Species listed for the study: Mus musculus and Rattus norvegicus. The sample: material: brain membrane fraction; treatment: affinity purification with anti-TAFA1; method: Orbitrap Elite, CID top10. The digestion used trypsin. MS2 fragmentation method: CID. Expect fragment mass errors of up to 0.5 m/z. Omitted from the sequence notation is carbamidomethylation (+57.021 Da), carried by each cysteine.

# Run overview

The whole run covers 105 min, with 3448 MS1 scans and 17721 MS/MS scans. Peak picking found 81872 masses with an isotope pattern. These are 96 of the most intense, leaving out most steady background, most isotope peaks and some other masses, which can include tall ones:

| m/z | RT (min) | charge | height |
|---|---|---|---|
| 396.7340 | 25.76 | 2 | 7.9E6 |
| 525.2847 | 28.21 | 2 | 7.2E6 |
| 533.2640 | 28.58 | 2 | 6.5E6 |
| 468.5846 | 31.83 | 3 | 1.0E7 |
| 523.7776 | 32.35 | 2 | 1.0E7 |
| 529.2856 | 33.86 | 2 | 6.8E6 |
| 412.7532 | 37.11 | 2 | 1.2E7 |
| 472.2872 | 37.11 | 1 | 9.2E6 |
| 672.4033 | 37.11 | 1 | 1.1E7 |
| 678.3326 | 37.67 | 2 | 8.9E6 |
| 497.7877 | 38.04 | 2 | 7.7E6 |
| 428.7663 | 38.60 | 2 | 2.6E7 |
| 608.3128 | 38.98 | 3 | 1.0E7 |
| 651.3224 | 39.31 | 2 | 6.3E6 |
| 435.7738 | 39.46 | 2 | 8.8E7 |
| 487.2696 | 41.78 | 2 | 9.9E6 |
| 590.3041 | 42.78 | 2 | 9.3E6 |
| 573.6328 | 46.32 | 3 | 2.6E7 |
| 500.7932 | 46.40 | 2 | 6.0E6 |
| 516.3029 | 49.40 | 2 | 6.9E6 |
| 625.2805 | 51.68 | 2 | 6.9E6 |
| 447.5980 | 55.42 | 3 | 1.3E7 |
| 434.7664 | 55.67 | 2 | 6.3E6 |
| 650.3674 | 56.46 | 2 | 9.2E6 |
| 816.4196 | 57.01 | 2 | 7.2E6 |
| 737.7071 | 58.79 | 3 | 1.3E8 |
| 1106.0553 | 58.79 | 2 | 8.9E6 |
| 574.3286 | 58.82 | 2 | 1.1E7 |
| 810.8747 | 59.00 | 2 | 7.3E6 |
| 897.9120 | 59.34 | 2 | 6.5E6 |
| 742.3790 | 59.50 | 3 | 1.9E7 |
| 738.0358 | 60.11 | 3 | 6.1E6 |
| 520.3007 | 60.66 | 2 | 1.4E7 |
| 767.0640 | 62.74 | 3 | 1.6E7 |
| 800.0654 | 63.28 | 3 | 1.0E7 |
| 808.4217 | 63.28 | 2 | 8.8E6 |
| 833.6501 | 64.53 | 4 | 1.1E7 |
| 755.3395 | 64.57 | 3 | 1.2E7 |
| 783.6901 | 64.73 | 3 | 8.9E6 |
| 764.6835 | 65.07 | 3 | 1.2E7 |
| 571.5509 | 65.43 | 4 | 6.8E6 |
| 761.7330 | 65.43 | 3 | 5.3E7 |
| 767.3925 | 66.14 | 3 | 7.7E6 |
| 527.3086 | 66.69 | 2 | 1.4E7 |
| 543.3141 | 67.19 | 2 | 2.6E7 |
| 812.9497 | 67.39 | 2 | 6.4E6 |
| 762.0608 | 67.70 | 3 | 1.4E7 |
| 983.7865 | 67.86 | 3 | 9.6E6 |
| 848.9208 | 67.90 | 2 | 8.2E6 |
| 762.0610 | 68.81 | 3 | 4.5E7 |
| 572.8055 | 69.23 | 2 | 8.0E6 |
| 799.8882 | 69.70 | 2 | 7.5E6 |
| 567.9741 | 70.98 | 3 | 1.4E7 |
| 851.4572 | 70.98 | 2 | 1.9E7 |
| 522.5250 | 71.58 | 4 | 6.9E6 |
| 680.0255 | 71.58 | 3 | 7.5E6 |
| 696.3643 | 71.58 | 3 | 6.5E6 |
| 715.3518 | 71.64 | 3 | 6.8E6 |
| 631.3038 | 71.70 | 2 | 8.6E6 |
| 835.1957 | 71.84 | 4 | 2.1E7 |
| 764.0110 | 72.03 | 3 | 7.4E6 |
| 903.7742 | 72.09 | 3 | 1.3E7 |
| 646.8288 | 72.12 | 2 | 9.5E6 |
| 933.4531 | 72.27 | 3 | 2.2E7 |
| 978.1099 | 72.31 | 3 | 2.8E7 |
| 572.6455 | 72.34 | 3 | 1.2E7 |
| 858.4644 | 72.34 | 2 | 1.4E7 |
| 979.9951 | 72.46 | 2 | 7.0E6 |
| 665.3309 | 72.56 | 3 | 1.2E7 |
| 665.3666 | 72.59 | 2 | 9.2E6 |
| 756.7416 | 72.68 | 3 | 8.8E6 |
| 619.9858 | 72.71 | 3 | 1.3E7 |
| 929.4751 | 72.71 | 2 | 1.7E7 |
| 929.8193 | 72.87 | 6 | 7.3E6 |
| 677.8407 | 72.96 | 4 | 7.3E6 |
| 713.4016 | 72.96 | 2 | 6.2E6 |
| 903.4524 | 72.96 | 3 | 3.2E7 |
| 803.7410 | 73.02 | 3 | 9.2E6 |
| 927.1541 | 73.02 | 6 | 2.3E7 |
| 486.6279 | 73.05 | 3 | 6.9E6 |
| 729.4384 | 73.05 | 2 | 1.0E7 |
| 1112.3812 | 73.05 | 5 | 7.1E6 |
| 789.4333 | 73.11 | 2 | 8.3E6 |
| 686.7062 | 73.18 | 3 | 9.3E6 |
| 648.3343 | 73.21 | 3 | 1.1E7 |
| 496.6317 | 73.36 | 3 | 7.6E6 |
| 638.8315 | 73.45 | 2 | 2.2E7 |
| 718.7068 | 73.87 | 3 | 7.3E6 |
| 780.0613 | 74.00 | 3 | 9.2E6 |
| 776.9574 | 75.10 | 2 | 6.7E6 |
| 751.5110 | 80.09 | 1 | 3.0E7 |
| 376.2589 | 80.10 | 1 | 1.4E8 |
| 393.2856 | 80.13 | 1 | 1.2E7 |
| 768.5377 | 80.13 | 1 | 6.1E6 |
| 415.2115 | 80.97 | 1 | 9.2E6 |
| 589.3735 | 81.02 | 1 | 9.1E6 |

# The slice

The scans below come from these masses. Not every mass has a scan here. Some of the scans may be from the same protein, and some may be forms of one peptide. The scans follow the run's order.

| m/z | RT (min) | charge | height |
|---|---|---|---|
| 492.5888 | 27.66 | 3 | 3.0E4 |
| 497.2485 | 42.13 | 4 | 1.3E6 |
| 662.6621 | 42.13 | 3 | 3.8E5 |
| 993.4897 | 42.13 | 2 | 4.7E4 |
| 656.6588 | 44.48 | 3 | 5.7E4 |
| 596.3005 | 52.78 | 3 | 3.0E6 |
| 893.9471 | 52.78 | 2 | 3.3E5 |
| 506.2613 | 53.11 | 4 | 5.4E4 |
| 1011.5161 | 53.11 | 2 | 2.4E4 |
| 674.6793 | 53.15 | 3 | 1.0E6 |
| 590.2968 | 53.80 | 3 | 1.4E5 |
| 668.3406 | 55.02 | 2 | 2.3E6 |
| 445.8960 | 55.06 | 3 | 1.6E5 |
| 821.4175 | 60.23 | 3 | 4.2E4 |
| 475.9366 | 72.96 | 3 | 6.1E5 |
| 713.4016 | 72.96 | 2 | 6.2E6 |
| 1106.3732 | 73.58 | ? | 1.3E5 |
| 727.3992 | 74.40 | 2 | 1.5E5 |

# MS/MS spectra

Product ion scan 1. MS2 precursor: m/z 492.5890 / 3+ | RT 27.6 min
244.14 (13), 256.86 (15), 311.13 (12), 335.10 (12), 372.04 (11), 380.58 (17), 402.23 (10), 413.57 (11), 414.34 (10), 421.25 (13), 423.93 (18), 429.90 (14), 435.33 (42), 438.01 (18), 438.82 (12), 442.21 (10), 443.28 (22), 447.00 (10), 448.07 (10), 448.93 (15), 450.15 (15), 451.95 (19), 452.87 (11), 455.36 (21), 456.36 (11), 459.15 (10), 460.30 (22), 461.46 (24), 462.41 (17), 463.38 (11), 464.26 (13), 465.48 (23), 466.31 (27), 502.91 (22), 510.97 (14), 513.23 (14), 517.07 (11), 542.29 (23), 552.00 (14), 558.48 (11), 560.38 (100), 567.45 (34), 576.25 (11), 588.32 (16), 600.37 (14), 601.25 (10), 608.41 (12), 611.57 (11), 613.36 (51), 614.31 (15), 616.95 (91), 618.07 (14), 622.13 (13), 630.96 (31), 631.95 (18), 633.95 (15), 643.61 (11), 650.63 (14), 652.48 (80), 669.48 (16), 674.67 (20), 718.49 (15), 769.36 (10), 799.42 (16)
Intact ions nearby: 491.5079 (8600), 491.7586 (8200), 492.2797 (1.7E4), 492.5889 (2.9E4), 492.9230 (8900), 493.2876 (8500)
ID: GDALDKCQAELKK
Posterior probability: 99%
Source protein: BAR/IMD domain-containing adapter protein 2 (Baiap2, Q8BKX1)
Fragment annotation: b3 (244.14), y11+++ (435.33), y8++ (502.91), y9++ (560.38), y5 (588.32), b6 (600.37), y10++ (616.95), y11++ (652.48)

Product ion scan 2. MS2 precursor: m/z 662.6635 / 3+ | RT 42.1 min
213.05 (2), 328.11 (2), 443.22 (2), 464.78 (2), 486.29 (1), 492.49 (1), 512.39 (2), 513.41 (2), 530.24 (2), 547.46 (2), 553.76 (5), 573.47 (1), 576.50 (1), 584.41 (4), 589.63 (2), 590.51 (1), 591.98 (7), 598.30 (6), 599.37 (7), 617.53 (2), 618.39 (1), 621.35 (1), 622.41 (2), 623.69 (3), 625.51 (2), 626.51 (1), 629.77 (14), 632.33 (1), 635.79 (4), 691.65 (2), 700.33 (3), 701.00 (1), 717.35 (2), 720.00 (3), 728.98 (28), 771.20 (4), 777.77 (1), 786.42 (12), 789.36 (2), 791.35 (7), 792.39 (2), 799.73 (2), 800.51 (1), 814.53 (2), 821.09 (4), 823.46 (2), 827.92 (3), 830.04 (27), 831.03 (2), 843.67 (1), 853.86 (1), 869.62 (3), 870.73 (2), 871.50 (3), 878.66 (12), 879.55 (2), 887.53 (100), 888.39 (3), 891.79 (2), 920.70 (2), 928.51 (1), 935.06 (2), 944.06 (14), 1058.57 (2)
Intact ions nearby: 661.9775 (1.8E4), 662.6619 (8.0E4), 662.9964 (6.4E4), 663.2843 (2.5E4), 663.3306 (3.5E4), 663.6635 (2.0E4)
ID: VLDSDGSDRLHMSLQQGK
Posterior probability: 99%
Source protein: BAR/IMD domain-containing adapter protein 2 (Baiap2, Q8BKX1)
Fragment annotation: b3 (328.11), b5 (530.24), y15+++ (553.76), b11++ (598.30), y10++ (599.37), y17+++ (629.77), y12++ (700.33), y13-H2O++ (720.00), y13++ (728.98), y14++ (786.42), y7 (791.35), y7 isotope (792.39), b15++ (827.92), y15++ (830.04), y16-H2O++ (878.66), y16++ (887.53), y17-H2O++ (935.06), y17++ (944.06)

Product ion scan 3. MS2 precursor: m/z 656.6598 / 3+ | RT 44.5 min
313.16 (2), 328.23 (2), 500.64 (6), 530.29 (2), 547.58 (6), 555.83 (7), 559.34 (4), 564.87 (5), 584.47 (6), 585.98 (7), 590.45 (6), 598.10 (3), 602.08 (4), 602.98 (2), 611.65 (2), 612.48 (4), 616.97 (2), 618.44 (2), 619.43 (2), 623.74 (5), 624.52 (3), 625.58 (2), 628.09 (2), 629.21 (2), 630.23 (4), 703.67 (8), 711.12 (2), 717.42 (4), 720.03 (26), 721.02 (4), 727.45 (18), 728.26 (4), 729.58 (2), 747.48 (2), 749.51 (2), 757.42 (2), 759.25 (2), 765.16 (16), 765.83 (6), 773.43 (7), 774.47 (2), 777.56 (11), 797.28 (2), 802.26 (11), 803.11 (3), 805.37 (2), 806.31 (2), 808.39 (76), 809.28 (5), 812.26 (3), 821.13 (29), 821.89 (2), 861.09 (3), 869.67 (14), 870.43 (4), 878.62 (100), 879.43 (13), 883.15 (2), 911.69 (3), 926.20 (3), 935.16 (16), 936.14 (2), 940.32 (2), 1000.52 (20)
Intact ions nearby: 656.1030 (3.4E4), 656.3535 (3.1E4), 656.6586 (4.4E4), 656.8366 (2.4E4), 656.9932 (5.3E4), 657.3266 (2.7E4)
Relative to scan 2, the neutral mass is about 18.01 Da lighter. The peaks in common include scan 2's b5. Shifted by that mass, divided by the ion's charge: scan 2's y7 to 773.43, y10++ to 590.45, y13++ to 720.03, y14++ to 777.56, y15++ to 821.13.
ID: VLDSDGSDRLHMS(-h2o)LQQGK
Posterior probability: 80%
Source protein: BAR/IMD domain-containing adapter protein 2 (Baiap2, Q8BKX1), if the peptide is right
Fragment annotation: b5 (530.29), y10++ (590.45), y13++ (720.03), y7 (773.43), y7 isotope (774.47), y14++ (777.56), y15++ (821.13), y16-H2O++ (869.67), y16++ (878.62), y17++ (935.16)

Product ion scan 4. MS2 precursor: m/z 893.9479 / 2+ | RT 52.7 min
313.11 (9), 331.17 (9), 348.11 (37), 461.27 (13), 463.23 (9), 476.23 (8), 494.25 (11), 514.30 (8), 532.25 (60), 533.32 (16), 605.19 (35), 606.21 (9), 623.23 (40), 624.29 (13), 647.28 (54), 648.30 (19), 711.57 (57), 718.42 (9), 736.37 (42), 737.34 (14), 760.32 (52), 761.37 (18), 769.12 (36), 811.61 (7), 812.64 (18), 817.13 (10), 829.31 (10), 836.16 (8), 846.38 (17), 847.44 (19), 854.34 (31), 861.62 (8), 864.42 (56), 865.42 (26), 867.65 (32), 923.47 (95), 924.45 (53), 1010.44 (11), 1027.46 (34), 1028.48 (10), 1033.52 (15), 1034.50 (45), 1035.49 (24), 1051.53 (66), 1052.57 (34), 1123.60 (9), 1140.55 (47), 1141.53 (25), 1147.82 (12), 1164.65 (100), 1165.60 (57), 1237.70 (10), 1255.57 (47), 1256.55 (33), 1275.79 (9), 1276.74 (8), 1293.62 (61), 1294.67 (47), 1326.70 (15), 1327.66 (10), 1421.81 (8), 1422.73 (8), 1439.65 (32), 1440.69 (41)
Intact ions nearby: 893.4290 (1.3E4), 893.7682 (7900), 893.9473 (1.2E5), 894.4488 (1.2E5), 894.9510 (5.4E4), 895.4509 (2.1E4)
ID: YSDKELQYIDAISNK
Posterior probability: 99%
Source protein: BAR/IMD domain-containing adapter protein 2 (Baiap2, Q8BKX1)
Fragment annotation: y3-NH3 (331.17), y3 or b3-H2O (348.11), y4 (461.27), b4-H2O (476.23), b4 (494.25), y5-H2O (514.30), y5 (532.25), y5 isotope (533.32), b5-H2O (605.19), b5 (623.23), b5 isotope (624.29), y6 (647.28), y6 isotope (648.30), y12++ (711.57), b6-H2O (718.42), b6 (736.37), b6 isotope (737.34), y7 (760.32), y7 isotope (761.37), y13++ (769.12), y14++ (812.64), b7-H2O (846.38), b7-NH3 (847.44), b7 (864.42), b7 isotope (865.42), y8 (923.47), y8 isotope (924.45), b8-NH3 (1010.44), b8 (1027.46), b8 isotope (1028.48), y9-H2O (1033.52), y9 (1051.53), y9 isotope (1052.57), b9-NH3 (1123.60), b9 (1140.55), b9 isotope (1141.53), y10 (1164.65), y10 isotope (1165.60), b10 (1255.57), b10 isotope (1256.55), y11 (1293.62), y11 isotope (1294.67), b11 (1326.70), b11 isotope (1327.66), b12-NH3 (1422.73), b12 (1439.65)

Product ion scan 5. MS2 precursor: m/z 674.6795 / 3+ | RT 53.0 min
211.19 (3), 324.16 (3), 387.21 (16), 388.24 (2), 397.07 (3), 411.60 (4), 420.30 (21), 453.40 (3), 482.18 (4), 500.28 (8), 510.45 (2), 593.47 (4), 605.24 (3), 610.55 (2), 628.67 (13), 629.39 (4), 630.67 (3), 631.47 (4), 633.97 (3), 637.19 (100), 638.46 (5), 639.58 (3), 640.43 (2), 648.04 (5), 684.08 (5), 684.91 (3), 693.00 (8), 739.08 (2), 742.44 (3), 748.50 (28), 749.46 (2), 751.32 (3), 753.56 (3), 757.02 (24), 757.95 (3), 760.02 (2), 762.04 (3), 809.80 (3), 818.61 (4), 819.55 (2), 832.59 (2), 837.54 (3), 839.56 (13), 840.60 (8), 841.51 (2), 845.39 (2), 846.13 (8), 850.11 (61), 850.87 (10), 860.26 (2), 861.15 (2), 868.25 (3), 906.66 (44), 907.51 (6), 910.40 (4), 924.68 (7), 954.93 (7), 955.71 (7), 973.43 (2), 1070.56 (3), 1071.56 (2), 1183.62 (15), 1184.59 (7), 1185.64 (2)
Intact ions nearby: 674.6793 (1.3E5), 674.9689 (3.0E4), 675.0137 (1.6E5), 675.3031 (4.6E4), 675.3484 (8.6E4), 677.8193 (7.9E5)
ID: LPLWQQACADPNKIPDR
Posterior probability: 99%
Source protein: BAR/IMD domain-containing adapter protein 2 (Baiap2, Q8BKX1)
Fragment annotation: b2 (211.19), b3 (324.16), y3 (387.21), y3 isotope (388.24), y7++ (420.30), y4 (500.28), b4 (510.45), y10++ (593.47), y5 or y11++ (628.67), y16+++ (637.19), b5 (638.46), b5 isotope (639.58), y12++ (693.00), y6 (742.44), b6-H2O or y13-NH3++ (748.50), y13++ (757.02), b13++ (762.04), b14++ (818.61), b7 (837.54), y7 (839.56), y7 isotope (840.60), y14++ (850.11), y15++ (906.66), b16++ (924.68), b10 (1183.62), b10 isotope (1184.59)

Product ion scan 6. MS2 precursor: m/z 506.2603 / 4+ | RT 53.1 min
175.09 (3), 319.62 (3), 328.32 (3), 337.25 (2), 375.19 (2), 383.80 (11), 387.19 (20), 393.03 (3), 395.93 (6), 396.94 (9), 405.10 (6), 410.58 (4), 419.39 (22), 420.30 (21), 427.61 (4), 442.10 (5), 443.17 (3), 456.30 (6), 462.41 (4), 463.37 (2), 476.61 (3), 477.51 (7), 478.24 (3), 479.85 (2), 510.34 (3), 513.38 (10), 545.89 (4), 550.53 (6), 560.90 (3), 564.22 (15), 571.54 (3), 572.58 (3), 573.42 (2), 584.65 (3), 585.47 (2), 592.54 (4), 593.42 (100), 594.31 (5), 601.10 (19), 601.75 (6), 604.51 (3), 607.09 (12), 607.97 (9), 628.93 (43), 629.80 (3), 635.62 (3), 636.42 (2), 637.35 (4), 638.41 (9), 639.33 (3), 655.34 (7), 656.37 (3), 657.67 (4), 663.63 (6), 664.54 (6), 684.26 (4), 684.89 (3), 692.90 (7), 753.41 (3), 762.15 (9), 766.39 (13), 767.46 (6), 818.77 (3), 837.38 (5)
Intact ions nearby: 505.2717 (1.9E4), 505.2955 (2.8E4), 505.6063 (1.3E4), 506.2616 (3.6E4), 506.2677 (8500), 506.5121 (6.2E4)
Same neutral mass as scan 5, at another charge and at about the same time. Shared peaks include scan 5's b4, b5, b7, b13++, y3 and y10++.
ID: LPLWQQACADPNKIPDR
Posterior probability: 99%
Source protein: BAR/IMD domain-containing adapter protein 2 (Baiap2, Q8BKX1)
Fragment annotation: y1 (175.09), b6++ (383.80), y3 (387.19), b4 (510.34), y9++ (513.38), y10++ (593.42), y11++ (628.93), b5 (638.41), b5 isotope (639.33), b13++ (762.15), b6 (766.39), b6 isotope (767.46), b7 (837.38)

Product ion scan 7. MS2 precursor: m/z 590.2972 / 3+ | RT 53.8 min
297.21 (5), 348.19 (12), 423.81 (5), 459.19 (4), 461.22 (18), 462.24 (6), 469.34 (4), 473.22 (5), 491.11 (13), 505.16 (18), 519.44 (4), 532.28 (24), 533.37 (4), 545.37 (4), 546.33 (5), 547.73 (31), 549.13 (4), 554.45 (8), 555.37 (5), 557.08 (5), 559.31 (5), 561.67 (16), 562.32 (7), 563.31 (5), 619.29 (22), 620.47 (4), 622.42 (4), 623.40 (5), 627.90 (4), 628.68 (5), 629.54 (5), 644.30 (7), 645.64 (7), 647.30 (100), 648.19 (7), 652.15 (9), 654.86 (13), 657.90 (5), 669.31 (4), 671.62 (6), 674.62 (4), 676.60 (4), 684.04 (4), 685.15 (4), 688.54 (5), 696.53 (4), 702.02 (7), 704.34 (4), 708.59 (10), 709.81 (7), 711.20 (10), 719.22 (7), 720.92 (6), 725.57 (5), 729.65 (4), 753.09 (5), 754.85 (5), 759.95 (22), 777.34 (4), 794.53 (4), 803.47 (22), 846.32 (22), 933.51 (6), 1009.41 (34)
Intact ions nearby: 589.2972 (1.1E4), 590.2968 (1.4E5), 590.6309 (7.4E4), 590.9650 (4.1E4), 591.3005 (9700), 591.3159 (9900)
ID: YSDKE(-h2o)LQYIDAISNK
Posterior probability: 45%
Runners-up: YS(-h2o)DKELQYIDAISNK 20%; YSD(-h2o)KELQYIDAISNK 20%
The peaks do not settle the modification site.
Source protein: BAR/IMD domain-containing adapter protein 2 (Baiap2, Q8BKX1)
Fragment annotation, taking the likeliest candidate: y3 (348.19), y4 (461.22), b8++ (505.16), y5 (532.28), y5 isotope (533.37), b9++ (561.67), b10++ (619.29), y6 (647.30), y6 isotope (648.19), b11++ (654.86), b12++ (711.20), b13++ (754.85), y13++ (759.95), y14++ (803.47), b7 (846.32), b8 (1009.41)

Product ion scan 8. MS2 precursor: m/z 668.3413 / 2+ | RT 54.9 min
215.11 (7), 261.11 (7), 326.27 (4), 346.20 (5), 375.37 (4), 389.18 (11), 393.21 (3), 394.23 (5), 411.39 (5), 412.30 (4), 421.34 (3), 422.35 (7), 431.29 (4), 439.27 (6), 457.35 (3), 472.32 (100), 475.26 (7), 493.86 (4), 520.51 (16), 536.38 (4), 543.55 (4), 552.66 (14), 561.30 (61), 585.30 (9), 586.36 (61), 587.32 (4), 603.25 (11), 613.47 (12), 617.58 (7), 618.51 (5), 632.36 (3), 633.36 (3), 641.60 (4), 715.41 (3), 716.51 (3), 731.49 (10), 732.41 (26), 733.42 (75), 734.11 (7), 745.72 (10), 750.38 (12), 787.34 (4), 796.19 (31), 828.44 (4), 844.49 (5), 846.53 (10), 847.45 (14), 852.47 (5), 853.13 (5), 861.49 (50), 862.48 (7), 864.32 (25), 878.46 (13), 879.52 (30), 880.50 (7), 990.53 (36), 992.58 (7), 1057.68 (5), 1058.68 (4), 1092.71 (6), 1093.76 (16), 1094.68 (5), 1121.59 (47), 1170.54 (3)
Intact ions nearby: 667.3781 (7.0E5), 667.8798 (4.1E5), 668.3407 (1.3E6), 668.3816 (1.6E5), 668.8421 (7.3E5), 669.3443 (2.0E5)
ID: TIMEQFNPSLR
Posterior probability: 99%
Source protein: BAR/IMD domain-containing adapter protein 2 (Baiap2, Q8BKX1)
Fragment annotation: b2 (215.11), b3 (346.20), y3 (375.37), y7++ (431.29), b4-H2O (457.35), y4 (472.32), b4 (475.26), y9++ (561.30), b5-H2O (585.30), y5 (586.36), y5 isotope (587.32), b5 (603.25), y6-H2O (715.41), b6-H2O (732.41), y6 (733.42), b6 (750.38), y7-NH3 (844.49), b7-H2O (846.53), b7-NH3 (847.45), y7 (861.49), y7 isotope (862.48), b7 (864.32), y8 (990.53), y9 (1121.59)

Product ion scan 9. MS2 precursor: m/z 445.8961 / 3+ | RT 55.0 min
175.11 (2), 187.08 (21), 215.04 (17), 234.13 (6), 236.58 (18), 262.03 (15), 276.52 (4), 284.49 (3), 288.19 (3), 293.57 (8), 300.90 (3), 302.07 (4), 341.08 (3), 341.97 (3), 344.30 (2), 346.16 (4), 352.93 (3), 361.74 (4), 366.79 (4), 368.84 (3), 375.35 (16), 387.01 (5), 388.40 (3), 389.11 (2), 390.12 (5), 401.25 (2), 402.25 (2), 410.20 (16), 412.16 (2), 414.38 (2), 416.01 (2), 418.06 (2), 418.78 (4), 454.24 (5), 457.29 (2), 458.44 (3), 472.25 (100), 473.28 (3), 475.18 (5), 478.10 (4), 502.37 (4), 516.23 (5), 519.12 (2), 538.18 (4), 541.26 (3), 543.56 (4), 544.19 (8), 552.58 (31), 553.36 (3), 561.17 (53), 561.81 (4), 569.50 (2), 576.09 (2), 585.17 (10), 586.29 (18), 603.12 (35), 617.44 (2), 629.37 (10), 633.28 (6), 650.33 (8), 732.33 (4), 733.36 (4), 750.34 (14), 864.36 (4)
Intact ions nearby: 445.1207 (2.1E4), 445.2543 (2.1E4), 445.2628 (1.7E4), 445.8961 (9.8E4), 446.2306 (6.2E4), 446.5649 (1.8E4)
The same neutral mass as scan 8, in a different charge state and at about the same time. Shared peaks include scan 8's b3, b4, b5, b6, b7, y4, y5 and y9++.
ID: TIMEQFNPSLR
Posterior probability: 99%
Source protein: BAR/IMD domain-containing adapter protein 2 (Baiap2, Q8BKX1)
Fragment annotation: y1 (175.11), a2 (187.08), b2 (215.04), y4++ (236.58), y2 (288.19), b3 (346.16), y3 or b6++ (375.35), y4-H2O (454.24), y4 (472.25), y4 isotope (473.28), b4 (475.18), y9++ (561.17), b5-H2O (585.17), y5 (586.29), b5 (603.12), b6-H2O (732.33), b6 (750.34), b7 (864.36)

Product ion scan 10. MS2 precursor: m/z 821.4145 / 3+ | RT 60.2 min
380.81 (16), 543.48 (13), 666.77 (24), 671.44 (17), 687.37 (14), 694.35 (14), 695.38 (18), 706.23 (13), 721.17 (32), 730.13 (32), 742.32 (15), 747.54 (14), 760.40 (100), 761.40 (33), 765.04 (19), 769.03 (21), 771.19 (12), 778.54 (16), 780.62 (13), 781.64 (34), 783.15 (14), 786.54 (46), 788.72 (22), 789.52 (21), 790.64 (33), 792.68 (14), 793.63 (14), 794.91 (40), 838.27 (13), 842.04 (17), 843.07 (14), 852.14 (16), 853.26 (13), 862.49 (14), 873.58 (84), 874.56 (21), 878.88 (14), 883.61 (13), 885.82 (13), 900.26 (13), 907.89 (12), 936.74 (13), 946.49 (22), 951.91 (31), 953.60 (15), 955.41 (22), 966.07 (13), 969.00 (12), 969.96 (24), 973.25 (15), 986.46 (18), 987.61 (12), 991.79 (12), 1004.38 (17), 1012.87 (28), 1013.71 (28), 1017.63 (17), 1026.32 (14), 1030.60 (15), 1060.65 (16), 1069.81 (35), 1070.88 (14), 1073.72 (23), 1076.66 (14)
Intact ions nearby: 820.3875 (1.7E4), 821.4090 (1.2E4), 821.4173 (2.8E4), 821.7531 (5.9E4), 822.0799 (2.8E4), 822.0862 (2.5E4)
ID: AVQLMQQM(ox)ANSNGSILPSALSASK
Posterior probability: 50%
Runners-up: AVQLM(ox)QQMANSNGSILPSALSASK 40%
The peaks do not settle the modification site.
Source protein: BAR/IMD domain-containing adapter protein 2 (Baiap2, Q8BKX1)
Fragment annotation, taking the likeliest candidate: b12++ or y14++ (666.77), b6 (671.44), b13++ (695.38), b14-H2O++ (730.13), y8 (760.40), y8 isotope (761.40), b15-H2O++ (786.54), b16++ (852.14), y9 (873.58), y9 isotope (874.56), b8 (946.49), y20++ (1026.32), y11 (1073.72)

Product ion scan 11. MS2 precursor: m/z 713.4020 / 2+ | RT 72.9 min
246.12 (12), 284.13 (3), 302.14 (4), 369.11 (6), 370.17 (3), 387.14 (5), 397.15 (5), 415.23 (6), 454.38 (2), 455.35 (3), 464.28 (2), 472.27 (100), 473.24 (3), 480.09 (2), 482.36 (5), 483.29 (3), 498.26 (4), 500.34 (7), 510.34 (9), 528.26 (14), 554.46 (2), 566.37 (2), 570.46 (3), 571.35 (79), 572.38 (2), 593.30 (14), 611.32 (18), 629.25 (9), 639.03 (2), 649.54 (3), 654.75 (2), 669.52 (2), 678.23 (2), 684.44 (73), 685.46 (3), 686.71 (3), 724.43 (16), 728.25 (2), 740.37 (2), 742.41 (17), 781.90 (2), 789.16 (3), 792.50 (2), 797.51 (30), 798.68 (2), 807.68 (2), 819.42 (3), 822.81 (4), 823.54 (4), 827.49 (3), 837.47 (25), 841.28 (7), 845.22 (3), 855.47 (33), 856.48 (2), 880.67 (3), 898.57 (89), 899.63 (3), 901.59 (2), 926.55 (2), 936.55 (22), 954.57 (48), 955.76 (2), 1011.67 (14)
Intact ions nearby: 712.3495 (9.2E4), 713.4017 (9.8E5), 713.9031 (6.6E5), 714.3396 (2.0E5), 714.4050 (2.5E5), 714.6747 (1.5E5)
ID: EGDLITLLVPEAR
Posterior probability: 99%
Source protein: BAR/IMD domain-containing adapter protein 2 (Baiap2, Q8BKX1)
Fragment annotation: y2 (246.12), b3-H2O (284.13), b3 (302.14), a4 (387.14), b4-H2O (397.15), b4 (415.23), y4 (472.27), y4 isotope (473.24), a5 (500.34), b5-H2O (510.34), b5 (528.26), y5 (571.35), y5 isotope (572.38), b6-H2O (611.32), b6 (629.25), y6 (684.44), y6 isotope (685.46), b7-H2O (724.43), b7 (742.41), y7 (797.51), y7 isotope (798.68), a8 (827.49), b8-H2O (837.47), b8 (855.47), b8 isotope (856.48), y8 (898.57), y8 isotope (899.63), b9-H2O (936.55), b9 (954.57), b9 isotope (955.76), y9 (1011.67)

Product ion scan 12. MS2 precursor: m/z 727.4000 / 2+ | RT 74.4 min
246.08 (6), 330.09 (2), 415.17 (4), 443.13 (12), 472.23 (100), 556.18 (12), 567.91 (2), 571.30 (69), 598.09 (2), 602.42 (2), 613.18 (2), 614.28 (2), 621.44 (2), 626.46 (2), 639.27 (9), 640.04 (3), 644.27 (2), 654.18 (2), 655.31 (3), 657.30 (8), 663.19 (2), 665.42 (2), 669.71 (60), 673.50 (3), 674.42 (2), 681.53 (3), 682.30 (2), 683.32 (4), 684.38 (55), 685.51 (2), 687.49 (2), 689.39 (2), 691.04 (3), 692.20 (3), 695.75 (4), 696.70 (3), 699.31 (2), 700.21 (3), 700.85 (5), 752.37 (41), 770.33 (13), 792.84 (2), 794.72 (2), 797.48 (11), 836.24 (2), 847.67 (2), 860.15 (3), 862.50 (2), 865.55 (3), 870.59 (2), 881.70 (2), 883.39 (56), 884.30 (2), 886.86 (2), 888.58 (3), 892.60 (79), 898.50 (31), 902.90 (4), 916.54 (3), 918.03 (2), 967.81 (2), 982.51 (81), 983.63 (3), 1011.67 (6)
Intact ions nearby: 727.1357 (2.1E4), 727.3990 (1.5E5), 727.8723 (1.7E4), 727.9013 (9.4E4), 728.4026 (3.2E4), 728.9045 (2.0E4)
Against scan 11, this peptide measures about 28.00 Da heavier. Recurring here: that scan's y2, y4, y5, y6, y7, y8 and y9. Moved by the same mass: scan 11's b3 to 330.09, b4 to 443.13, b5 to 556.18, b6 to 657.30, b7 to 770.33.
ID: (fo)-EGDLITLLVPEAR
Posterior probability: 90%
Source protein: BAR/IMD domain-containing adapter protein 2 (Baiap2, Q8BKX1)
Fragment annotation: y2 (246.08), b3 (330.09), a4 (415.17), b4 (443.13), y4 (472.23), b5 (556.18), y5 (571.30), b6-H2O (639.27), b6 (657.30), y6 (684.38), y6 isotope (685.51), b7-H2O (752.37), b7 (770.33), y7 (797.48), b8 (883.39), b8 isotope (884.30), y8 (898.50), b9 (982.51), b9 isotope (983.63), y9 (1011.67)

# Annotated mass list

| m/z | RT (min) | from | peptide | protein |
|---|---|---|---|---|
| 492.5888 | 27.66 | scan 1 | GDALDKCQAELKK | Baiap2 |
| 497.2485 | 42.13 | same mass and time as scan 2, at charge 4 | VLDSDGSDRLHMSLQQGK | Baiap2 |
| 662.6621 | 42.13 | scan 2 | VLDSDGSDRLHMSLQQGK | Baiap2 |
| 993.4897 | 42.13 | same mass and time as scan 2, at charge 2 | VLDSDGSDRLHMSLQQGK | Baiap2 |
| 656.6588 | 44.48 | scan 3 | VLDSDGSDRLHMS(-h2o)LQQGK (uncertain) | Baiap2, if the peptide is right |
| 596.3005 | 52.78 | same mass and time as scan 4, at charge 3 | YSDKELQYIDAISNK | Baiap2 |
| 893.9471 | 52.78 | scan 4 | YSDKELQYIDAISNK | Baiap2 |
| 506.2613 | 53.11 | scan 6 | LPLWQQACADPNKIPDR | Baiap2 |
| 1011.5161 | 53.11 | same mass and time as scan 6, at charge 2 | LPLWQQACADPNKIPDR | Baiap2 |
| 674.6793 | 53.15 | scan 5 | LPLWQQACADPNKIPDR | Baiap2 |
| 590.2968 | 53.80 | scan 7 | YSDKE(-h2o)LQYIDAISNK (site uncertain) | Baiap2 |
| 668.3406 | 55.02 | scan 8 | TIMEQFNPSLR | Baiap2 |
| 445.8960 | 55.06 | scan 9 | TIMEQFNPSLR | Baiap2 |
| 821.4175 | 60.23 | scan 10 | AVQLMQQM(ox)ANSNGSILPSALSASK (site uncertain) | Baiap2 |
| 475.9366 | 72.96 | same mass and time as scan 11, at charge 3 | EGDLITLLVPEAR | Baiap2 |
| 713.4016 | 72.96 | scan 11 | EGDLITLLVPEAR | Baiap2 |
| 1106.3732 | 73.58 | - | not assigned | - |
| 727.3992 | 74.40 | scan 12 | (fo)-EGDLITLLVPEAR | Baiap2 |

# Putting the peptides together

- Scans 1, 2, 4, 5, 6, 7, 8, 9, 10, 11 and 12: 7 peptides of BAR/IMD domain-containing adapter protein 2 (Baiap2, Q8BKX1). These scans cover residues 19-29, 131-143, 157-171, 223-263, 399-411 and 435-452 of its 535 residues. Scan 3 may belong here too.